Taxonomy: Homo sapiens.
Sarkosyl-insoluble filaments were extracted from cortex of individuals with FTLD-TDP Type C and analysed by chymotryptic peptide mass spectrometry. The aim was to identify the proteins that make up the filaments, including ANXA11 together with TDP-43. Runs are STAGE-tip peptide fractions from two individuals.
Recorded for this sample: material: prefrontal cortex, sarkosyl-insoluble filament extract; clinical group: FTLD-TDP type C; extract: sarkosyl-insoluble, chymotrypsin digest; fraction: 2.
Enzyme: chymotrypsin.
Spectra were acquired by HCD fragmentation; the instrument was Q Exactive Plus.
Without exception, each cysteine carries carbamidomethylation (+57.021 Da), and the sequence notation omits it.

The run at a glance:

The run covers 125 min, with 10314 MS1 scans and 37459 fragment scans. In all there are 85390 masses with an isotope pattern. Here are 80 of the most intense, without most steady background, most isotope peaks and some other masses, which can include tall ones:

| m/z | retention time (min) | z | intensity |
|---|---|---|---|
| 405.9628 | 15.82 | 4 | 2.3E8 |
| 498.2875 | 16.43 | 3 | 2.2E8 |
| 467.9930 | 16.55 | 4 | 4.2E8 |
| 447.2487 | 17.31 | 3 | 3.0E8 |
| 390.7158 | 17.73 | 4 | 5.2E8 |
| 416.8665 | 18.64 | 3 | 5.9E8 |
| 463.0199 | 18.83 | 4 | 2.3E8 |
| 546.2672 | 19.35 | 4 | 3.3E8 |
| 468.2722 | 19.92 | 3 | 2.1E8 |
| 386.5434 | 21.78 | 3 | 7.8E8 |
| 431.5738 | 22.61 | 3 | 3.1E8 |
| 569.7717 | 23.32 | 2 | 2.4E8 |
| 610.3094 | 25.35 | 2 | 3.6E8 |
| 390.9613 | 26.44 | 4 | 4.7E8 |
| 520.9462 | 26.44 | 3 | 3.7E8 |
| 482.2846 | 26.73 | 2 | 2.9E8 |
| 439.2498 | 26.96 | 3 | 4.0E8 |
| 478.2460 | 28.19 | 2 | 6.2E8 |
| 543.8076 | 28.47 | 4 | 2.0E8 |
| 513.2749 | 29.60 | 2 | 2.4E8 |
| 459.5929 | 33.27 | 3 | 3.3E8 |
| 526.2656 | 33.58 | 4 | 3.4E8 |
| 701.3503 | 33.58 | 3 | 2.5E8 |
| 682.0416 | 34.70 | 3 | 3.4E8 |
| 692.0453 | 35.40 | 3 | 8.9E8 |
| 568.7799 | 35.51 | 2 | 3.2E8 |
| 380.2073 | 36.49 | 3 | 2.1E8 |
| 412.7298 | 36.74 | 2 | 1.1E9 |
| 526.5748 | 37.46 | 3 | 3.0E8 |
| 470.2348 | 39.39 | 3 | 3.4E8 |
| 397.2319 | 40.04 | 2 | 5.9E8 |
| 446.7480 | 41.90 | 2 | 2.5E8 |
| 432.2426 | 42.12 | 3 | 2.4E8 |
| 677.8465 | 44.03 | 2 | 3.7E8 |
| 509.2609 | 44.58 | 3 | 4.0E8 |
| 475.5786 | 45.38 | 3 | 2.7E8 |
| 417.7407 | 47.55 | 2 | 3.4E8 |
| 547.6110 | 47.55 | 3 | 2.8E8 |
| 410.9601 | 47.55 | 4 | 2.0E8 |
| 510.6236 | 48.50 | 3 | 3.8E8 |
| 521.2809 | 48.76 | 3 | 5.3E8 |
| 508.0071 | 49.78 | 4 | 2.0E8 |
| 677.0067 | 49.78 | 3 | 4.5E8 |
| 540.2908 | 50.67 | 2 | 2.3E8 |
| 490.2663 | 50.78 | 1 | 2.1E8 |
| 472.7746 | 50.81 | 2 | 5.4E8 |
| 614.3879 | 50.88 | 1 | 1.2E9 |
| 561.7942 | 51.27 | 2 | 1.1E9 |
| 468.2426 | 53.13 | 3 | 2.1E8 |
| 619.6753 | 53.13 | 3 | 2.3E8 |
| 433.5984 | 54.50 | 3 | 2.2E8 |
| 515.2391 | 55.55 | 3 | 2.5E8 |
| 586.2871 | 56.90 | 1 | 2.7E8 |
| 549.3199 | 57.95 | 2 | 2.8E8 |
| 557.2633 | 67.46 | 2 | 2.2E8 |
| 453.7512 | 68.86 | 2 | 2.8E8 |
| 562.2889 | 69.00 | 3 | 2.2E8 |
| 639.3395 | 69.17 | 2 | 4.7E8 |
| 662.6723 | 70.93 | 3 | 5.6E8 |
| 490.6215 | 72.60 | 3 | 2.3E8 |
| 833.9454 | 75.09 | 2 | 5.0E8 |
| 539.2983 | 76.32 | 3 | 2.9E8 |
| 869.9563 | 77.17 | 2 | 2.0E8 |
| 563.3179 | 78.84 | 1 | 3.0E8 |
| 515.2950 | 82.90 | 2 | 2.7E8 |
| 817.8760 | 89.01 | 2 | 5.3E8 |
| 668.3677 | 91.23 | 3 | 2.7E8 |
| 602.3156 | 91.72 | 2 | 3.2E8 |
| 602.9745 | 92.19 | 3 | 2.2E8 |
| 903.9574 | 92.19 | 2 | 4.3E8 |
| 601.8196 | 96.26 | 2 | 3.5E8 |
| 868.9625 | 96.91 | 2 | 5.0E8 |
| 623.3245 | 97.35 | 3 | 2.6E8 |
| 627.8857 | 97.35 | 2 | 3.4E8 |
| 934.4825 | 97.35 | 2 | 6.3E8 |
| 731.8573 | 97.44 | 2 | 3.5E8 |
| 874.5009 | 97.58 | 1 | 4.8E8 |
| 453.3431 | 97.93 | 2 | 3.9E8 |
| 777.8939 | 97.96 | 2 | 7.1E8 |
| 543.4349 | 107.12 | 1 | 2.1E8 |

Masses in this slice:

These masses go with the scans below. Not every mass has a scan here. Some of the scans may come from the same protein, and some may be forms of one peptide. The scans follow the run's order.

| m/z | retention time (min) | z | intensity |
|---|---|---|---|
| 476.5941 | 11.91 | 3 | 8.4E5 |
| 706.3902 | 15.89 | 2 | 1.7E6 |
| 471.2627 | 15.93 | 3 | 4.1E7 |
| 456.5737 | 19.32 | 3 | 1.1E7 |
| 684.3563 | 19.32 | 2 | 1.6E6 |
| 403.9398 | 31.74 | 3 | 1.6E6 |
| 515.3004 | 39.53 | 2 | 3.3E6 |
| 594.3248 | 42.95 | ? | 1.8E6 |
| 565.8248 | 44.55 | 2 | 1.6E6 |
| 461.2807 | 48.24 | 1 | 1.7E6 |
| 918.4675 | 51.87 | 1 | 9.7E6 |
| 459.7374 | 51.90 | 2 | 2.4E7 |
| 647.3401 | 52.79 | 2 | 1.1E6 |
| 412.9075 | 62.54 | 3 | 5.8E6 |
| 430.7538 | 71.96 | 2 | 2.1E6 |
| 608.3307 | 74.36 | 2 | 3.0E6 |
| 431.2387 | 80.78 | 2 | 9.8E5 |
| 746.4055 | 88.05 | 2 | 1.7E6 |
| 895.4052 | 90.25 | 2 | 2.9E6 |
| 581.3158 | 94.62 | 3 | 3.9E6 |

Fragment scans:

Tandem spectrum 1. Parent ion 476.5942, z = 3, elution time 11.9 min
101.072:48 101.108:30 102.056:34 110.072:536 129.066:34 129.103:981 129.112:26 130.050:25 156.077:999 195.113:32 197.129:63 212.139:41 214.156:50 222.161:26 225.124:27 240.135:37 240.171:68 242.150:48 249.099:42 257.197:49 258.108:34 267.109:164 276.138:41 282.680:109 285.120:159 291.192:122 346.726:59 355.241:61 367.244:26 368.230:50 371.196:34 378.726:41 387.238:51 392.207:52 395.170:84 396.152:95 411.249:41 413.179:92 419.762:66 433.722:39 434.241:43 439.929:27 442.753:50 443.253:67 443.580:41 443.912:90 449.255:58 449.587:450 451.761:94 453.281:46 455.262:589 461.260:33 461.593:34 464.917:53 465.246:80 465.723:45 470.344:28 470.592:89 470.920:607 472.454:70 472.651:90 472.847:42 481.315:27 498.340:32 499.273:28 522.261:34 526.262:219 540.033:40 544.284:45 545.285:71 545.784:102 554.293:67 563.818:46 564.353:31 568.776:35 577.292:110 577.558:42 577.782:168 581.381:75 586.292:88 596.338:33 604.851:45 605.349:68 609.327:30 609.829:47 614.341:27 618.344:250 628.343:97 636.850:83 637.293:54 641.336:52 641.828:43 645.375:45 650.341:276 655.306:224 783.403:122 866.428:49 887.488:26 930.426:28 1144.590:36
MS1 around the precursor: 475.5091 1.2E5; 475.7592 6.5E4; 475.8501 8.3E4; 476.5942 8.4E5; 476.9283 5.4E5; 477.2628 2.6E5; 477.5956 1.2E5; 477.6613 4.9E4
ID: KKQIM(+15.99)KEIQEH
Match confidence: 99%
Peak annotations:
- 156.077: y1
- 285.120: y2
- 413.179: y3
- 526.262: y4
- 655.306: y5
- 783.403: y6
- 392.207: y6²⁺
- 930.426: y7
- 465.723: y7²⁺
- 522.261: y8²⁺
- 586.292: y9²⁺
- 650.341: y10²⁺
- 257.197: b2
- 129.103: b2²⁺
- 498.340: b4
- 645.375: b5
- 387.238: b6²⁺
- 451.761: b7²⁺
- 636.850: b10²⁺
- 267.109: y2-H2O
- 395.170: y3-H2O
- 396.152: y3-NH3
- 637.293: y5-H2O
- 433.722: y7-CH4SO²⁺
- 554.293: y9-CH4SO²⁺
- 577.292: y9-H2O²⁺
- 577.782: y9-NH3²⁺
- 618.344: y10-CH4SO²⁺
- 641.336: y10-H2O²⁺
- 641.828: y10-NH3²⁺
- 240.171: b2-NH3
- 367.244: b3-H2O
- 368.230: b3-NH3
- 481.315: b4-NH3
- 581.381: b5-CH4SO
- 628.343: b5-NH3
- 378.726: b6-NH3²⁺
- 442.753: b7-H2O²⁺
- 443.253: b7-NH3²⁺
- 563.818: b9-NH3²⁺
- 101.108: a1
- 470.344: a4
- 455.262: prec-CH4SO³⁺
- 470.592: prec-H2O³⁺
- 470.920: prec-NH3³⁺
- 214.156: QI-CO internal
- 242.150: QI internal
- 258.108: QE internal
- 276.138: M(+15.99)K internal
- 101.072: imm. Q
- 102.056: imm. E
- 110.072: imm. H

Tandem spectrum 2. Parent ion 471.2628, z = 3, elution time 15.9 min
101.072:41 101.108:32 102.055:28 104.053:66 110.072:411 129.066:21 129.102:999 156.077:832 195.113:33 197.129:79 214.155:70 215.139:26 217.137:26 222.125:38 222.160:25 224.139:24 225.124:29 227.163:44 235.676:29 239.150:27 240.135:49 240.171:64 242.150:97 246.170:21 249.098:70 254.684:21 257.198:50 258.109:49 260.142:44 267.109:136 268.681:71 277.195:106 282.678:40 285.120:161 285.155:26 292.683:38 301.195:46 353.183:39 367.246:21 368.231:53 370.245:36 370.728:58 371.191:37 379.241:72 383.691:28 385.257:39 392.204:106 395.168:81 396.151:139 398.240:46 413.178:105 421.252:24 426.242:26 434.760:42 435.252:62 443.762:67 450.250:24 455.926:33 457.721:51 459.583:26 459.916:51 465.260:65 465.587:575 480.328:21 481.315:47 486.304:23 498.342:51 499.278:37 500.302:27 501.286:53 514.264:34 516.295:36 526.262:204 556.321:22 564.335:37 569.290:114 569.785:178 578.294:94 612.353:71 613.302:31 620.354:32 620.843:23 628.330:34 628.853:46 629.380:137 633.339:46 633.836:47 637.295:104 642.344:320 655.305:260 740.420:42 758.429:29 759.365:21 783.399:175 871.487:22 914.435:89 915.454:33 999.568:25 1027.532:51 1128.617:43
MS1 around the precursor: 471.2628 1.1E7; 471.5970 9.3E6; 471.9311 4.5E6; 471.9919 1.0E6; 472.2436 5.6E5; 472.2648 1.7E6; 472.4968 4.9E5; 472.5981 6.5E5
Compared with scan 1, the neutral mass is about 15.99 Da lighter. Recurring here: scan 1's b4, y1, y2, y3, y4, y5, y6 and y6²⁺. Moved by the same mass, divided by the ion's charge: that scan's b5 to 629.380, b6²⁺ to 379.241, b7²⁺ to 443.762, b10²⁺ to 628.853, y7 to 914.435.
ID: KKQIMKEIQEH
Match confidence: 99%
Peak annotations:
- 156.077: y1
- 285.120: y2
- 413.178: y3
- 526.262: y4
- 655.305: y5
- 783.399: y6
- 392.204: y6²⁺
- 914.435: y7
- 457.721: y7²⁺
- 1027.532: y8
- 514.264: y8²⁺
- 578.294: y9²⁺
- 642.344: y10²⁺
- 257.198: b2
- 129.102: b2²⁺
- 385.257: b3
- 498.342: b4
- 629.380: b5
- 379.241: b6²⁺
- 443.762: b7²⁺
- 500.302: b8²⁺
- 564.335: b9²⁺
- 628.853: b10²⁺
- 267.109: y2-H2O
- 395.168: y3-H2O
- 396.151: y3-NH3
- 637.295: y5-H2O
- 383.691: y6-NH3²⁺
- 569.290: y9-H2O²⁺
- 569.785: y9-NH3²⁺
- 633.339: y10-H2O²⁺
- 633.836: y10-NH3²⁺
- 240.171: b2-NH3
- 367.246: b3-H2O
- 368.231: b3-NH3
- 480.328: b4-H2O
- 481.315: b4-NH3
- 612.353: b5-NH3
- 370.728: b6-NH3²⁺
- 434.760: b7-H2O²⁺
- 435.252: b7-NH3²⁺
- 101.108: a1
- 465.260: prec-H2O³⁺
- 465.587: prec-NH3³⁺
- 214.155: QI-CO internal
- 242.150: QI internal
- 258.109: QE internal
- 260.142: MK internal
- 353.183: EIQ-H2O internal
- 370.245: KQI internal
- 371.191: EIQ internal
- 501.286: KQIM internal
- 101.072: imm. Q
- 102.055: imm. E
- 104.053: imm. M
- 110.072: imm. H

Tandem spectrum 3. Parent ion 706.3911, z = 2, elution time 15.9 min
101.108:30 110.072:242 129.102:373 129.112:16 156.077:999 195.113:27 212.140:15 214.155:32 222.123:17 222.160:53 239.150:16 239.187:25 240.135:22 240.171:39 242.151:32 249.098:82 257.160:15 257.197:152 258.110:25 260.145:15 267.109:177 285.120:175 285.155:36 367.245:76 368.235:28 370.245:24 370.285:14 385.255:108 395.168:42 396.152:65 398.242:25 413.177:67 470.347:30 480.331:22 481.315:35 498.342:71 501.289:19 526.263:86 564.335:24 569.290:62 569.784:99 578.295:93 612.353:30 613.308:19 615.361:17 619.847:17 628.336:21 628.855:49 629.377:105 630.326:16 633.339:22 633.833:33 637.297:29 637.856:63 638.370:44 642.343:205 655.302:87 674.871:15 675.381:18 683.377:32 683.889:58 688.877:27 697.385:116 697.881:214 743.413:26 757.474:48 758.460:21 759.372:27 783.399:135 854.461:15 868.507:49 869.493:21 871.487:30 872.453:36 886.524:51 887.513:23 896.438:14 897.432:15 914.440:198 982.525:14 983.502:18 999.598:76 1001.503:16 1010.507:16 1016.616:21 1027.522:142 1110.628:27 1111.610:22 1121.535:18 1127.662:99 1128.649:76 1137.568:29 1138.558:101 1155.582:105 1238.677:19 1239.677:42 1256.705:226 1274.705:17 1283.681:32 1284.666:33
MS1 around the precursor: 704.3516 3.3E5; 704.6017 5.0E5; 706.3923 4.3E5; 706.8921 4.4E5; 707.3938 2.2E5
The same neutral mass as scan 2, at another charge and at about the same time. Shared peaks include scan 2's y3, y4, y5, y6, y7, y8, y9²⁺ and y10²⁺.
ID: KKQIMKEIQEH
Match confidence: 99%
Peak annotations:
- 156.077: y1
- 285.120: y2
- 413.177: y3
- 526.263: y4
- 655.302: y5
- 783.399: y6
- 914.440: y7
- 1027.522: y8
- 1155.582: y9
- 578.295: y9²⁺
- 1283.681: y10
- 642.343: y10²⁺
- 257.197: b2
- 385.255: b3
- 498.342: b4
- 629.377: b5
- 757.474: b6
- 886.524: b7
- 999.598: b8
- 1127.662: b9
- 564.335: b9²⁺
- 1256.705: b10
- 628.855: b10²⁺
- 267.109: y2-H2O
- 395.168: y3-H2O
- 396.152: y3-NH3
- 637.297: y5-H2O
- 896.438: y7-H2O
- 1010.507: y8-NH3
- 1137.568: y9-H2O
- 1138.558: y9-NH3
- 569.290: y9-H2O²⁺
- 569.784: y9-NH3²⁺
- 633.339: y10-H2O²⁺
- 633.833: y10-NH3²⁺
- 239.187: b2-H2O
- 240.171: b2-NH3
- 367.245: b3-H2O
- 480.331: b4-H2O
- 481.315: b4-NH3
- 612.353: b5-NH3
- 868.507: b7-H2O
- 869.493: b7-NH3
- 1110.628: b9-NH3
- 1239.677: b10-NH3
- 619.847: b10-H2O²⁺
- 101.108: a1
- 470.347: a4
- 697.385: prec-H2O²⁺
- 697.881: prec-NH3²⁺
- 214.155: QI-CO internal
- 242.151: QI internal
- 257.160: KQ internal
- 258.110: QE internal
- 260.145: MK internal
- 370.245: KQI internal
- 501.289: KQIM internal
- 110.072: imm. H

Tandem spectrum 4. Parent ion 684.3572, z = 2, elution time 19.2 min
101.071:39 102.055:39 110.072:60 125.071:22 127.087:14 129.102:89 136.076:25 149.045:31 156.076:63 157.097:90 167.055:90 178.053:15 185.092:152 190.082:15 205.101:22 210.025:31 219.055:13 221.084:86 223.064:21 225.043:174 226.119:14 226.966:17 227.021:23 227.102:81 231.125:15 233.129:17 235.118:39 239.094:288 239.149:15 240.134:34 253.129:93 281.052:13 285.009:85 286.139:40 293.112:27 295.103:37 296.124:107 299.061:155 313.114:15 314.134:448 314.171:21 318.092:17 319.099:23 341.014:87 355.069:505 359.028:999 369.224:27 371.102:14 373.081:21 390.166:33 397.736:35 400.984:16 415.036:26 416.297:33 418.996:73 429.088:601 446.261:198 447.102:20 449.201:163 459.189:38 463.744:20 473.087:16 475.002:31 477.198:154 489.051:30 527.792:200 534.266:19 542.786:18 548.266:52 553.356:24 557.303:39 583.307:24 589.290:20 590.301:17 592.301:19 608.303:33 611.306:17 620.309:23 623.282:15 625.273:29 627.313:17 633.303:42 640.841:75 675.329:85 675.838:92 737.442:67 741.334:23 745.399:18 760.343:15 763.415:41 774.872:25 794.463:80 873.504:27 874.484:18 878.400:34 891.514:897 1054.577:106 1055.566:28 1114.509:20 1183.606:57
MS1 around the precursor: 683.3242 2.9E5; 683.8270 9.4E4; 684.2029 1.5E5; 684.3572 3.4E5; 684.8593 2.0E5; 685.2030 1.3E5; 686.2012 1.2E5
ID: SPEYPGPSHRIK
Match confidence: 99%
Peak annotations:
- 416.297: y3
- 553.356: y4
- 737.442: y6
- 369.224: y6²⁺
- 794.463: y7
- 397.736: y7²⁺
- 891.514: y8
- 446.261: y8²⁺
- 1054.577: y9
- 527.792: y9²⁺
- 640.841: y11²⁺
- 185.092: b2
- 314.134: b3
- 477.198: b4
- 611.306: b11²⁺
- 129.102: y1-H2O
- 873.504: y8-H2O
- 874.484: y8-NH3
- 583.307: y10-H2O²⁺
- 296.124: b3-H2O
- 459.189: b4-H2O
- 157.097: a2
- 286.139: a3
- 449.201: a4
- 675.838: prec-NH3²⁺
- 390.166: PEY internal
- 102.055: imm. E
- 110.072: imm. H
- 136.076: imm. Y

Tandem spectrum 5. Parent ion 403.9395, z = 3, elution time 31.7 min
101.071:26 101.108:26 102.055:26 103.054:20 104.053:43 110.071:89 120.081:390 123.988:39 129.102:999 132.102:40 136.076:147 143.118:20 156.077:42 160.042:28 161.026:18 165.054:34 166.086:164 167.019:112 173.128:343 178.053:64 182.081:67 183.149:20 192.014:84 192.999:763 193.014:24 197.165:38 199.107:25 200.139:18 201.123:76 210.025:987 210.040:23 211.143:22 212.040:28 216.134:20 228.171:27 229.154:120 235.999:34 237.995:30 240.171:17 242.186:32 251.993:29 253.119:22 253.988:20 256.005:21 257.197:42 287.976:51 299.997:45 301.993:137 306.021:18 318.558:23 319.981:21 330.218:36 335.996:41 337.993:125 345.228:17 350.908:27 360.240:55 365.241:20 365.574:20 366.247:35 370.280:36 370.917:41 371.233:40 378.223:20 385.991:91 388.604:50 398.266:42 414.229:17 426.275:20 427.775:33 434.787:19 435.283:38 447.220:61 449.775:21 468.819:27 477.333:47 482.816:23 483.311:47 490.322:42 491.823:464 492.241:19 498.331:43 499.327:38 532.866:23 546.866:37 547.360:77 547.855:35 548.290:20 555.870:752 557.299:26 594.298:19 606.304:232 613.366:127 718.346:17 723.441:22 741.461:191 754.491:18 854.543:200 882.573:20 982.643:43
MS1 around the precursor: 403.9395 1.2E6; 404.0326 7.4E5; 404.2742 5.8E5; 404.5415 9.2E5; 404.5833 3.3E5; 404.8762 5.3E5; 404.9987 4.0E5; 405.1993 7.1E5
ID: VKKIKDRLPL
Match confidence: 99%
Peak annotations:
- 132.102: y1
- 229.154: y2
- 613.366: y5
- 741.461: y6
- 371.233: y6²⁺
- 854.543: y7
- 427.775: y7²⁺
- 982.643: y8
- 491.823: y8²⁺
- 555.870: y9²⁺
- 370.917: y9³⁺
- 228.171: b2
- 434.787: b7²⁺
- 483.311: y8-NH3²⁺
- 546.866: y9-H2O²⁺
- 547.360: y9-NH3²⁺
- 211.143: b2-NH3
- 426.275: b7-NH3²⁺
- 482.816: b8-NH3²⁺
- 398.266: prec-NH3³⁺
- 370.280: KKI internal
- 101.108: imm. K

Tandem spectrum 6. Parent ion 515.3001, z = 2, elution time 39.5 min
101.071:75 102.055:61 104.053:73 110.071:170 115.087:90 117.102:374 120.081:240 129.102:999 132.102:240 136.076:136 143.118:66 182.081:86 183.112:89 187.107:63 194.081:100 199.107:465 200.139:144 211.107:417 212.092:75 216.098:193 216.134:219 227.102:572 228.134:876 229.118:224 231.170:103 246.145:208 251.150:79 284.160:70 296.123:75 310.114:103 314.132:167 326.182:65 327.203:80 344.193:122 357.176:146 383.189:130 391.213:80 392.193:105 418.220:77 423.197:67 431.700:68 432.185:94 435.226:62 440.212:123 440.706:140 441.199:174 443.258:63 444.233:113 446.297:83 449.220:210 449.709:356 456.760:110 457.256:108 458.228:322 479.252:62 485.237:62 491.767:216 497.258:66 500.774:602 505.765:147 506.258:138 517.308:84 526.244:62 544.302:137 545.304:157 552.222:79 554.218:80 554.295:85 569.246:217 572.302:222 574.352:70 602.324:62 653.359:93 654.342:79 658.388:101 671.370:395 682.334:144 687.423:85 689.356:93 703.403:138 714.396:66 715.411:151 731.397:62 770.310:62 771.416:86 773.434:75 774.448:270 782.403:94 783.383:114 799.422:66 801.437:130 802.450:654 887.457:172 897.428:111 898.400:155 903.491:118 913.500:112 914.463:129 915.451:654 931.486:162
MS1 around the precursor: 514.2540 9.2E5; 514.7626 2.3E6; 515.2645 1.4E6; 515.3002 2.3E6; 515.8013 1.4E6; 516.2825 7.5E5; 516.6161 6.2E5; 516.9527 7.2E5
ID: VQVEQSKVL
Match confidence: 95%
Peak annotations:
- 132.102: y1
- 231.170: y2
- 446.297: y4
- 574.352: y5
- 703.403: y6
- 228.134: b2
- 327.203: b3
- 913.500: y8-NH3
- 456.760: y8-H2O²⁺
- 457.256: y8-NH3²⁺
- 211.107: b2-NH3
- 782.403: b7-NH3
- 391.213: b7-H2O²⁺
- 200.139: a2
- 101.071: imm. Q
- 102.055: imm. E

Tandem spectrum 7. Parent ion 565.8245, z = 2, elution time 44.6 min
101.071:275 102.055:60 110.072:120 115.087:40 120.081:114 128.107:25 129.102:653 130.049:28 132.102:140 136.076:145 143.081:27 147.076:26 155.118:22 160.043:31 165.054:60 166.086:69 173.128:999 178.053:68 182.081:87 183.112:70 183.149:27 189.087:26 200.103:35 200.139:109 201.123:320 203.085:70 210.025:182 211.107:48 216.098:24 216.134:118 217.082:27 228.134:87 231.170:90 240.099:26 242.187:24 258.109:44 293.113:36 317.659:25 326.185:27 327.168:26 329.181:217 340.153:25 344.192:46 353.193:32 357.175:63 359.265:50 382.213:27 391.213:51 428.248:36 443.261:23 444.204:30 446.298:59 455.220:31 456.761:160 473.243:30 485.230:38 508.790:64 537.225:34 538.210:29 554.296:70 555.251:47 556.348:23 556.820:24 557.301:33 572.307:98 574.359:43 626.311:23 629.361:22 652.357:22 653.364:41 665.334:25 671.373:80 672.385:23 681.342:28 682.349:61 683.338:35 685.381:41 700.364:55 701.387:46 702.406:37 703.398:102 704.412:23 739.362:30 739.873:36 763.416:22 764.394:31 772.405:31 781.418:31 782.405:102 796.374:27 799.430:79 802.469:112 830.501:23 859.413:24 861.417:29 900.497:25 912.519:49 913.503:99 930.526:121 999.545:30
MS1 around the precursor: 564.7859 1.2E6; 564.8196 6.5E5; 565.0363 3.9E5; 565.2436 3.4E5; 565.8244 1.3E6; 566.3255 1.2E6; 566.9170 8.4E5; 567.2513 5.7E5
Against scan 6, this peptide measures about 101.05 Da heavier. Shared peaks include that scan's y1, y2, y4, y5 and y6. Shifted by that mass: that scan's b2 to 329.181 (b3 here), b3 to 428.248 (b4 here).
ID: TVQVEQSKVL
Match confidence: 99%
Peak annotations:
- 132.102: y1
- 231.170: y2
- 359.265: y3
- 446.298: y4
- 574.359: y5
- 703.398: y6
- 802.469: y7
- 930.526: y8
- 201.123: b2
- 329.181: b3
- 428.248: b4
- 999.545: b9
- 556.348: y5-H2O
- 685.381: y6-H2O
- 912.519: y8-H2O
- 913.503: y8-NH3
- 456.761: y8-H2O²⁺
- 183.112: b2-H2O
- 173.128: a2
- 556.820: prec-H2O²⁺
- 326.185: QSK-H2O internal
- 344.192: QSK internal
- 357.175: QVE internal
- 443.261: QSKV internal
- 101.071: imm. Q
- 102.055: imm. E

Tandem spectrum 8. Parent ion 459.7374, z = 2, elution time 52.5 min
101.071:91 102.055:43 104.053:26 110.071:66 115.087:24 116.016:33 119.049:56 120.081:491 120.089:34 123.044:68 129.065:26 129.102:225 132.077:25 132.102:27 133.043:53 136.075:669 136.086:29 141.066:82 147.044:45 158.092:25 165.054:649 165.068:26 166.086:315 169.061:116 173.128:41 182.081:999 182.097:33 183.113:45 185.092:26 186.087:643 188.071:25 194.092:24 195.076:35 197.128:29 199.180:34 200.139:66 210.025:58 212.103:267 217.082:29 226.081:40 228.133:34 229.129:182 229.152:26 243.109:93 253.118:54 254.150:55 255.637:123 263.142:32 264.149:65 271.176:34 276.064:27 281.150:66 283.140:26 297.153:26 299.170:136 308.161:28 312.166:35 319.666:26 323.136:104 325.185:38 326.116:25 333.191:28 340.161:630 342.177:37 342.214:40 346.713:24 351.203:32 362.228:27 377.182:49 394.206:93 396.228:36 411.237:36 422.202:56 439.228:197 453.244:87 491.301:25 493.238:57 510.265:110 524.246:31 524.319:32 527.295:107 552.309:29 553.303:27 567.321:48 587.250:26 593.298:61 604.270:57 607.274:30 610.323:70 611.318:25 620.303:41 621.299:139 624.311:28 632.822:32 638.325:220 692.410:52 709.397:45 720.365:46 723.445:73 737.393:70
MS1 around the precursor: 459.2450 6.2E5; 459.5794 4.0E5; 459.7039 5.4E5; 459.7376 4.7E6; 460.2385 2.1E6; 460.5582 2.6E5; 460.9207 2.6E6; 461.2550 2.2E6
ID: ANLPNQVY
Match confidence: 99%
Peak annotations:
- 182.081: y1
- 281.150: y2
- 620.303: y5
- 186.087: b2
- 299.170: b3
- 396.228: b4
- 510.265: b5
- 638.325: b6
- 737.393: b7
- 169.061: b2-NH3
- 493.238: b5-NH3
- 621.299: b6-NH3
- 720.365: b7-NH3
- 158.092: a2
- 271.176: a3
- 709.397: a7
- 325.185: NLP internal
- 340.161: PNQ internal
- 342.177: NQV internal
- 439.228: NLPN internal
- 453.244: LPNQ internal
- 101.071: imm. Q
- 136.075: imm. Y

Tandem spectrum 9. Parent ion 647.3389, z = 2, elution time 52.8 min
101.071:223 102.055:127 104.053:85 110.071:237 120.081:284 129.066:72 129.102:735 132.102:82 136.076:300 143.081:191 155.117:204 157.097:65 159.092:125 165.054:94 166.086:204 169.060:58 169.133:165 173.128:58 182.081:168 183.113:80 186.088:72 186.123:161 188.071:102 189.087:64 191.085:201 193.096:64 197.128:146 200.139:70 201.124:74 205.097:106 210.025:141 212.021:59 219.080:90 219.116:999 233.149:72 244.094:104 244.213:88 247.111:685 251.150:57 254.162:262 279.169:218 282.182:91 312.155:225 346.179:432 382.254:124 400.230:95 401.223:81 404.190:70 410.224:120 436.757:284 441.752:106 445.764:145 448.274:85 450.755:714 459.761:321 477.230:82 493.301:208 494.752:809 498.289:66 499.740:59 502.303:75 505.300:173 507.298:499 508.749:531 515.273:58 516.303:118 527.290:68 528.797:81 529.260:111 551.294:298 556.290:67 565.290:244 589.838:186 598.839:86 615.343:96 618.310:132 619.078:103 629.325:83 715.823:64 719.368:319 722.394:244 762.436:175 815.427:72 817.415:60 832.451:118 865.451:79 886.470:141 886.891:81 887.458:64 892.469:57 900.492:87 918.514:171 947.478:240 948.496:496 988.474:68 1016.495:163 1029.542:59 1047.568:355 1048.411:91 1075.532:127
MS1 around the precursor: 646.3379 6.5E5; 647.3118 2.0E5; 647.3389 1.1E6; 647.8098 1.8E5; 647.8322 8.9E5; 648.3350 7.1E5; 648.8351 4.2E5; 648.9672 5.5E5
ID: M(+15.99)VVGESGLGKSTL
Match confidence: 99%
Peak annotations:
- 132.102: y1
- 233.149: y2
- 448.274: y4
- 505.300: y5
- 762.436: y8
- 948.496: y10
- 1047.568: y11
- 247.111: b2
- 346.179: b3
- 183.113: b2-CH4SO
- 282.182: b3-CH4SO
- 219.116: a2
- 615.343: prec-CH4SO²⁺
- 102.055: imm. E
- 104.053: imm. M

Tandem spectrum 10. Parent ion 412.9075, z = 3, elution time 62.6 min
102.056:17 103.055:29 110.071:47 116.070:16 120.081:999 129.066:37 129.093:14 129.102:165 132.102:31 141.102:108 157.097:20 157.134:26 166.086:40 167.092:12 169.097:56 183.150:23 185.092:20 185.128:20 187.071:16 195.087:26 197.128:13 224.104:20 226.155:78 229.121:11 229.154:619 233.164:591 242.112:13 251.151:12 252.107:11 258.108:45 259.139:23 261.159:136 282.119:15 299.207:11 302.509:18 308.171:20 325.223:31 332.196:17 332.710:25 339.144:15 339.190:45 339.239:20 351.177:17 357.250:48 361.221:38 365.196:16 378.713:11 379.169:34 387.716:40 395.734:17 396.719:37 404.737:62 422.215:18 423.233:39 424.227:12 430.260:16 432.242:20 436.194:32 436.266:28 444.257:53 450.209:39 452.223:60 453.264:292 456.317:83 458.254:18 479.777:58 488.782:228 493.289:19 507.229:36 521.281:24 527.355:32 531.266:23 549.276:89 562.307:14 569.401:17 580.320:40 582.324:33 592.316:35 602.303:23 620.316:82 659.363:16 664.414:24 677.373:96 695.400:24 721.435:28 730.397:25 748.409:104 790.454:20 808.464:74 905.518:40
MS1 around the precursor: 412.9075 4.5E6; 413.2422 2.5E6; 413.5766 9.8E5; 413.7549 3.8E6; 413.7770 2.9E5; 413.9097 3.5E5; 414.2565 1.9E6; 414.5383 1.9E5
ID: FIAPSGHGLKPL
Match confidence: 99%
Peak annotations:
- 132.102: y1
- 229.154: y2
- 357.250: y3
- 527.355: y5
- 664.414: y6
- 332.710: y6²⁺
- 721.435: y7
- 361.221: y7²⁺
- 808.464: y8
- 404.737: y8²⁺
- 905.518: y9
- 453.264: y9²⁺
- 302.509: y9³⁺
- 488.782: y10²⁺
- 261.159: b2
- 332.196: b3
- 339.239: y3-H2O
- 790.454: y8-H2O
- 395.734: y8-H2O²⁺
- 444.257: y9-H2O²⁺
- 479.777: y10-H2O²⁺
- 233.164: a2
- 141.102: AP-CO internal
- 157.097: PS-CO internal
- 157.134: IA-CO internal
- 167.092: GH-CO internal
- 169.097: AP internal
- 185.092: PS internal
- 185.128: IA internal
- 195.087: GH internal
- 224.104: PSG-H2O internal
- 226.155: KP internal
- 242.112: PSG internal
- 252.107: GHG internal
- 282.119: SGH internal
- 299.207: GLK internal
- 308.171: HGL internal
- 379.169: PSGH internal
- 436.194: PSGHG internal
- 436.266: HGLK internal
- 549.276: PSGHGL internal
- 110.071: imm. H
- 120.081: imm. F

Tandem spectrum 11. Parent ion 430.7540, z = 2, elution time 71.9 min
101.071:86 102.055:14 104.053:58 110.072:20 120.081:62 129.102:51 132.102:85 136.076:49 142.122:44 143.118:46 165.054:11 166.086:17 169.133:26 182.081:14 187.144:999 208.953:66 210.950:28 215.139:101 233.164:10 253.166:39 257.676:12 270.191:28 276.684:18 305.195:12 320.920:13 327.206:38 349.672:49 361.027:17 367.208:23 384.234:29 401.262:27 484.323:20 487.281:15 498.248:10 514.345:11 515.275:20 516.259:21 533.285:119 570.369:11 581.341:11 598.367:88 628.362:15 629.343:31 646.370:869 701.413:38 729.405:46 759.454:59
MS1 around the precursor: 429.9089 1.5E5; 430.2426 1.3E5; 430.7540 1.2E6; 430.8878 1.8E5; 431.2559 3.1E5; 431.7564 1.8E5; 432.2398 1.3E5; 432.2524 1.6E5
ID: TILRNML
Match confidence: 99%
Peak annotations:
- 132.102: y1
- 533.285: y4
- 646.370: y5
- 759.454: y6
- 215.139: b2
- 484.323: b4
- 598.367: b5
- 729.405: b6
- 515.275: y4-H2O
- 516.259: y4-NH3
- 629.343: y5-NH3
- 581.341: b5-NH3
- 187.144: a2
- 570.369: a5
- 701.413: a6
- 270.191: LR internal
- 384.234: LRN internal
- 104.053: imm. M

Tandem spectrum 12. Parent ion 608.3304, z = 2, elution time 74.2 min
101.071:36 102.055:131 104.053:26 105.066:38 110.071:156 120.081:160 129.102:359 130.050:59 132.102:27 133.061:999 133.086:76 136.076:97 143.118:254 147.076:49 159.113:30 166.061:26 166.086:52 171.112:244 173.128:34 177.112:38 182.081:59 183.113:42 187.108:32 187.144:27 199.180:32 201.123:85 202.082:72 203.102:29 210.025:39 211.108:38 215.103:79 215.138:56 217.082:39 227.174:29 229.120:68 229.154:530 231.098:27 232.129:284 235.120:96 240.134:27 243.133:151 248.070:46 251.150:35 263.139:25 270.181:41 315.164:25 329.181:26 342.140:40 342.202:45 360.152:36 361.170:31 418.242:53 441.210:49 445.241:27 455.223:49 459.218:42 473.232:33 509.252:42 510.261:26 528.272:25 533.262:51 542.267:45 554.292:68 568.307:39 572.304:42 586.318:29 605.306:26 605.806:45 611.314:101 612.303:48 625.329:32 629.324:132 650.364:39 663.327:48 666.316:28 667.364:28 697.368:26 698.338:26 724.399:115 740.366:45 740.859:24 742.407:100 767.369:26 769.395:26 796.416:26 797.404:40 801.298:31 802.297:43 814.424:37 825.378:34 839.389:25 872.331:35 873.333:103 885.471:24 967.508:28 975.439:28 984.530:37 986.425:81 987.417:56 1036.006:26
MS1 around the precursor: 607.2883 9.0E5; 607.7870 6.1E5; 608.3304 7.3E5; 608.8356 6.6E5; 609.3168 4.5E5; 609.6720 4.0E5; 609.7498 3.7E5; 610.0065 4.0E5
ID: AVVGSNTIIEVN
Match confidence: 99%
Peak annotations:
- 133.061: y1
- 232.129: y2
- 361.170: y3
- 171.112: b2
- 270.181: b3
- 528.272: b6
- 629.324: b7
- 742.407: b8
- 984.530: b10
- 215.103: y2-NH3
- 510.261: b6-H2O
- 611.314: b7-H2O
- 612.303: b7-NH3
- 724.399: b8-H2O
- 967.508: b10-NH3
- 143.118: a2
- 329.181: NTI internal
- 342.202: IEV internal
- 360.152: GSNT internal
- 102.055: imm. E

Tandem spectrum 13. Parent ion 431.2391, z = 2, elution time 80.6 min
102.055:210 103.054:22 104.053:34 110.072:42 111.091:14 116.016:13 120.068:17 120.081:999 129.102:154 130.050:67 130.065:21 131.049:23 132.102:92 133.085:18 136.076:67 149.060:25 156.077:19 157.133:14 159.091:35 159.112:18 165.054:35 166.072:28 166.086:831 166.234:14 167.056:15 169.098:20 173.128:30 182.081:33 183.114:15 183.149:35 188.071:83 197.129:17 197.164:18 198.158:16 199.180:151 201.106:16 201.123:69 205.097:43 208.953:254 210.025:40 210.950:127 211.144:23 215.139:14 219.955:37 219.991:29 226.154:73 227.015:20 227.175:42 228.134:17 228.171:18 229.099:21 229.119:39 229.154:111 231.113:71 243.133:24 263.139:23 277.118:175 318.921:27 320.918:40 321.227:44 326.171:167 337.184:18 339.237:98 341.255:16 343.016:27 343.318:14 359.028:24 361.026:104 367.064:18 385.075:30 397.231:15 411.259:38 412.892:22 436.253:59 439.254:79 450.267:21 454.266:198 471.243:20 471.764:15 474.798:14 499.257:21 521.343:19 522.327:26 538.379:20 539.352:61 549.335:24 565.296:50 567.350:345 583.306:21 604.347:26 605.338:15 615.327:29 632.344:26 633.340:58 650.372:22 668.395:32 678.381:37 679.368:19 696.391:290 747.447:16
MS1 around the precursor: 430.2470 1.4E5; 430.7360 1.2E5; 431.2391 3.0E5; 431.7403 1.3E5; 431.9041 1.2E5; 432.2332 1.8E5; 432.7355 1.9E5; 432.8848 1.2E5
ID: KPLDIEF
Match confidence: 80%
Peak annotations:
- 166.086: y1
- 226.154: b2
- 339.237: b3
- 454.266: b4
- 567.350: b5
- 696.391: b6
- 277.118: y2-H2O
- 321.227: b3-H2O
- 436.253: b4-H2O
- 549.335: b5-H2O
- 678.381: b6-H2O
- 679.368: b6-NH3
- 198.158: a2
- 539.352: a5
- 668.395: a6
- 183.149: PL-CO internal
- 201.123: LD-CO internal
- 211.144: PL internal
- 215.139: IE-CO internal
- 229.119: LD internal
- 243.133: IE internal
- 326.171: PLD internal
- 439.254: PLDI internal
- 471.243: LDIE internal
- 102.055: imm. E
- 120.081: imm. F

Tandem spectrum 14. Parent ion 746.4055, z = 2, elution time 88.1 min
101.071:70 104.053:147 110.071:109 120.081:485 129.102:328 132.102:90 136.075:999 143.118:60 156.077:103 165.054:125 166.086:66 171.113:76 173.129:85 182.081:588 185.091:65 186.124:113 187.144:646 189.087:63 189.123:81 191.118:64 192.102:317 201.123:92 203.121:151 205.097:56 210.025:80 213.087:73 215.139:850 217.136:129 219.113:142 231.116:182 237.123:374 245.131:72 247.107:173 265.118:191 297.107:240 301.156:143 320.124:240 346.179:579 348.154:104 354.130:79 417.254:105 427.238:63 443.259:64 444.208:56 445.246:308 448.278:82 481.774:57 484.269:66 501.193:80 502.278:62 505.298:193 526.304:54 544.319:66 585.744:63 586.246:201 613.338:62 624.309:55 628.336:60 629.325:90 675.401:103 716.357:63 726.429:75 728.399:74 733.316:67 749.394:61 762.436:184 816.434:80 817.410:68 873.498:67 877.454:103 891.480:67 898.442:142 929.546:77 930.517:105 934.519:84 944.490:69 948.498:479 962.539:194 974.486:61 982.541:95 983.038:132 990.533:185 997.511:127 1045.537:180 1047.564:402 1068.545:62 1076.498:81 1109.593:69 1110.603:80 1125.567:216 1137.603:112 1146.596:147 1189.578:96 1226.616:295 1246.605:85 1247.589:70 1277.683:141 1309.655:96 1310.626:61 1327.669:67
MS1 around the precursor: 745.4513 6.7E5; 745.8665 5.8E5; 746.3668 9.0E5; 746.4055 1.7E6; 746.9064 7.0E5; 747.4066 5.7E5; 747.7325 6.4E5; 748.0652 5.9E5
Relative to scan 9, the neutral mass is about 198.13 Da heavier. Recurring here: that scan's y1, y4, y5, y8, y10 and y11. Shifted by that mass: that scan's b2 to 445.246 (b4 here), b3 to 544.319 (b5 here).
ID: TLMVVGESGLGKSTL
Match confidence: 99%
Peak annotations:
- 132.102: y1
- 448.278: y4
- 505.298: y5
- 675.401: y7
- 762.436: y8
- 891.480: y9
- 948.498: y10
- 1047.564: y11
- 1277.683: y13
- 215.139: b2
- 346.179: b3
- 445.246: b4
- 544.319: b5
- 817.410: b8
- 427.238: b4-H2O
- 526.304: b5-H2O
- 187.144: a2
- 417.254: a4
- 104.053: imm. M
Probably mixed in: YTTGAVRQIFGDY/2 at m/z 745.87, with y1 182.081, b2 265.118, y2 297.107, y3 354.130, y4 501.193, b7 749.394, b8 877.454, y7 898.442, b9 990.533, y8 997.511, y9 1068.545, y10 1125.567, b10 1137.603, y11 1226.616, b12 1309.655, y12 1327.669

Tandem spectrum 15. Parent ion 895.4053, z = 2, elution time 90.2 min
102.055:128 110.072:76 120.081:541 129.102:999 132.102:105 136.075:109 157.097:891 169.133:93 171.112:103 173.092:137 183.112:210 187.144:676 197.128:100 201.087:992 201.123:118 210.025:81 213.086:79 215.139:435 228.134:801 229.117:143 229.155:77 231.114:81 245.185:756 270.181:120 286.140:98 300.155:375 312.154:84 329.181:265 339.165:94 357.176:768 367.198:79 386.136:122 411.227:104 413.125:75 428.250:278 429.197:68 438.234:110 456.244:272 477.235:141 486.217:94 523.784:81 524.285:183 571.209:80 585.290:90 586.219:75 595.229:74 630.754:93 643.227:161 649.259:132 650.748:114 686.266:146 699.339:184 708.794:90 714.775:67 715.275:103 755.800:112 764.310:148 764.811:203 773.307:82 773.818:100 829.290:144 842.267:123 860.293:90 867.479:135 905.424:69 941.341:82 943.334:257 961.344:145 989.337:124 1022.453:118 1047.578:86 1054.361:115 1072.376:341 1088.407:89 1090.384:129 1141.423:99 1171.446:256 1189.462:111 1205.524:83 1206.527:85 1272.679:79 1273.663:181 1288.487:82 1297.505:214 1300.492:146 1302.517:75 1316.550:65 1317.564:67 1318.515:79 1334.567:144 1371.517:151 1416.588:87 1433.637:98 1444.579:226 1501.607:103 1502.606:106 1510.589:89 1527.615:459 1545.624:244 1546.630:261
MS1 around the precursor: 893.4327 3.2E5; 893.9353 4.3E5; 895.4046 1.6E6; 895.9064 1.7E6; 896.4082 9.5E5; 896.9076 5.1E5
ID: GVAEVENGEHCDFTIL
Match confidence: 99%
Peak annotations:
- 132.102: y1
- 245.185: y2
- 905.424: y7
- 1205.524: y10
- 1334.567: y11
- 1433.637: y12
- 157.097: b2
- 228.134: b3
- 357.176: b4
- 456.244: b5
- 585.290: b6
- 1022.453: b10
- 1297.505: b12
- 649.259: b12²⁺
- 1444.579: b13
- 1545.624: b14
- 1316.550: y11-H2O
- 339.165: b4-H2O
- 438.234: b5-H2O
- 1527.615: b14-H2O
- 764.310: b14-H2O²⁺
- 129.102: a2
- 329.181: a4
- 428.250: a5
- 1416.588: a13
- 171.112: VA internal
- 173.092: AE-CO internal
- 187.144: TI-CO internal
- 197.128: TI-H2O internal
- 201.087: AE internal
- 201.123: EV-CO internal
- 215.139: TI internal
- 229.117: EV internal
- 300.155: VAE internal
- 413.125: HCD internal
- 429.197: AEVE internal
- 477.235: DFTI internal
- 102.055: imm. E
- 110.072: imm. H
- 120.081: imm. F
- 764.811: b14-H2O²⁺+i
- 1206.527: y10+i
- 1317.564: y11-H2O+i
- 1546.630: b14+i

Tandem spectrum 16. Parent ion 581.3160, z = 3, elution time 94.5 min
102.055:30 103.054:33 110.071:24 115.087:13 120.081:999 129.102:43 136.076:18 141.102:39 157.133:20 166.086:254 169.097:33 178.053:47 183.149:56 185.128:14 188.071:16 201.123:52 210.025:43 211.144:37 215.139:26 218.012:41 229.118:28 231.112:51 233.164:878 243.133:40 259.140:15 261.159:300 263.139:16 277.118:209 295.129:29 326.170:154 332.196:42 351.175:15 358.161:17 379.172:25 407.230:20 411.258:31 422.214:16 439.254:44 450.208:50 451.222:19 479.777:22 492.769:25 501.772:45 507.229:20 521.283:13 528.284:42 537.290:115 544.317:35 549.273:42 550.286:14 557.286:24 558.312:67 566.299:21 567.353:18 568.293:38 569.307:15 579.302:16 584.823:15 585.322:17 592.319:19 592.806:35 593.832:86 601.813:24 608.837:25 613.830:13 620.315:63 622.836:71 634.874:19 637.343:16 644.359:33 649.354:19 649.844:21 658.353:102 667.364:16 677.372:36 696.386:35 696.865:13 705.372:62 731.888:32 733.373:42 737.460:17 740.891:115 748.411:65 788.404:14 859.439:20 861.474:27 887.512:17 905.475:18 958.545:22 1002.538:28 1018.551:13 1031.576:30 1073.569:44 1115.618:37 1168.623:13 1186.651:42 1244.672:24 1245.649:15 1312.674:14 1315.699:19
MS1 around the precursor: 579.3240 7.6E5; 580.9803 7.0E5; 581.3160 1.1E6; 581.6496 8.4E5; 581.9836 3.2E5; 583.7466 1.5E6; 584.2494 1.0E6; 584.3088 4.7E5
ID: FIAPSGHGLKPLDIEF selected as M+1
Match confidence: 99%
Peak annotations:
- 166.086: y1
- 295.129: y2
- 733.373: y6
- 861.474: y7
- 1031.576: y9
- 1168.623: y10
- 584.823: y10²⁺
- 1312.674: y12
- 705.372: y13²⁺
- 740.891: y14²⁺
- 261.159: b2
- 332.196: b3
- 667.364: b13²⁺
- 277.118: y2-H2O
- 696.865: y13-NH3²⁺
- 731.888: y14-H2O²⁺
- 1315.699: b13-H2O
- 658.353: b13-H2O²⁺
- 233.164: a2
- 141.102: AP-CO internal
- 157.133: IA-CO internal
- 169.097: AP internal
- 183.149: PL-CO internal
- 185.128: IA internal
- 201.123: LD-CO internal
- 211.144: PL internal
- 215.139: IE-CO internal
- 229.118: LD internal
- 243.133: IE internal
- 326.170: PLD internal
- 358.161: DIE internal
- 379.172: PSGH internal
- 439.254: PLDI internal
- 549.273: PSGHGL internal
- 568.293: PLDIE internal
- 102.055: imm. E
- 110.071: imm. H
- 120.081: imm. F
- 585.322: y10²⁺+i

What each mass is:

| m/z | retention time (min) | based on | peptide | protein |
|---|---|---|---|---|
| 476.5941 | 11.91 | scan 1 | KKQIM(+15.99)KEIQEH | SEPTIN7 |
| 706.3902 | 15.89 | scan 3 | KKQIMKEIQEH | SEPTIN7 |
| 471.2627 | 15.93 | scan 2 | KKQIMKEIQEH | SEPTIN7 |
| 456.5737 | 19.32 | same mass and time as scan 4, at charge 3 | SPEYPGPSHRIK | SEPTIN7 |
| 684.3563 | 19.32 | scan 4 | SPEYPGPSHRIK | SEPTIN7 |
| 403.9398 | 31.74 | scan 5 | VKKIKDRLPL | SEPTIN7 |
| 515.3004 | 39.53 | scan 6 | VQVEQSKVL | SEPTIN7 |
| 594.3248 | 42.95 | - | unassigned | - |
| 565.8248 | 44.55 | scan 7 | TVQVEQSKVL | SEPTIN7 |
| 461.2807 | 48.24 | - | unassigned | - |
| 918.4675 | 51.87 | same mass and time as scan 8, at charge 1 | ANLPNQVY | SEPTIN7 |
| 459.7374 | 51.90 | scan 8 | ANLPNQVY | SEPTIN7 |
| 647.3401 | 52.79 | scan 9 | M(+15.99)VVGESGLGKSTL | SEPTIN7 (or a close relative) |
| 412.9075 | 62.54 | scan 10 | FIAPSGHGLKPL | SEPTIN7 |
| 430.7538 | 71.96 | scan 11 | TILRNML | SEPTIN7 |
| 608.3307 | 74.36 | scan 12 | AVVGSNTIIEVN | SEPTIN7 |
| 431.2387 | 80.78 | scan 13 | KPLDIEF (uncertain) | SEPTIN7, if the peptide is right |
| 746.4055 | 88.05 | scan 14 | TLMVVGESGLGKSTL | SEPTIN7 (or a close relative) |
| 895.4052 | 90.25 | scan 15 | GVAEVENGEHCDFTIL | SEPTIN7 |
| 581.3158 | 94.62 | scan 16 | FIAPSGHGLKPLDIEF selected as M+1 | SEPTIN7 |

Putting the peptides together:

- Scans 1, 2, 3, 4, 5, 6, 7, 8, 9, 10, 11, 12, 14, 15 and 16: 13 peptides of Septin-7 (SEPTIN7, Q16181). These scans cover residues 34-41, 52-66, 77-88, 90-99, 164-179, 208-218, 237-258 and 270-289 of its 437 residues. 2 of the peptides could also come from a close relative. Scan 13 may belong here too.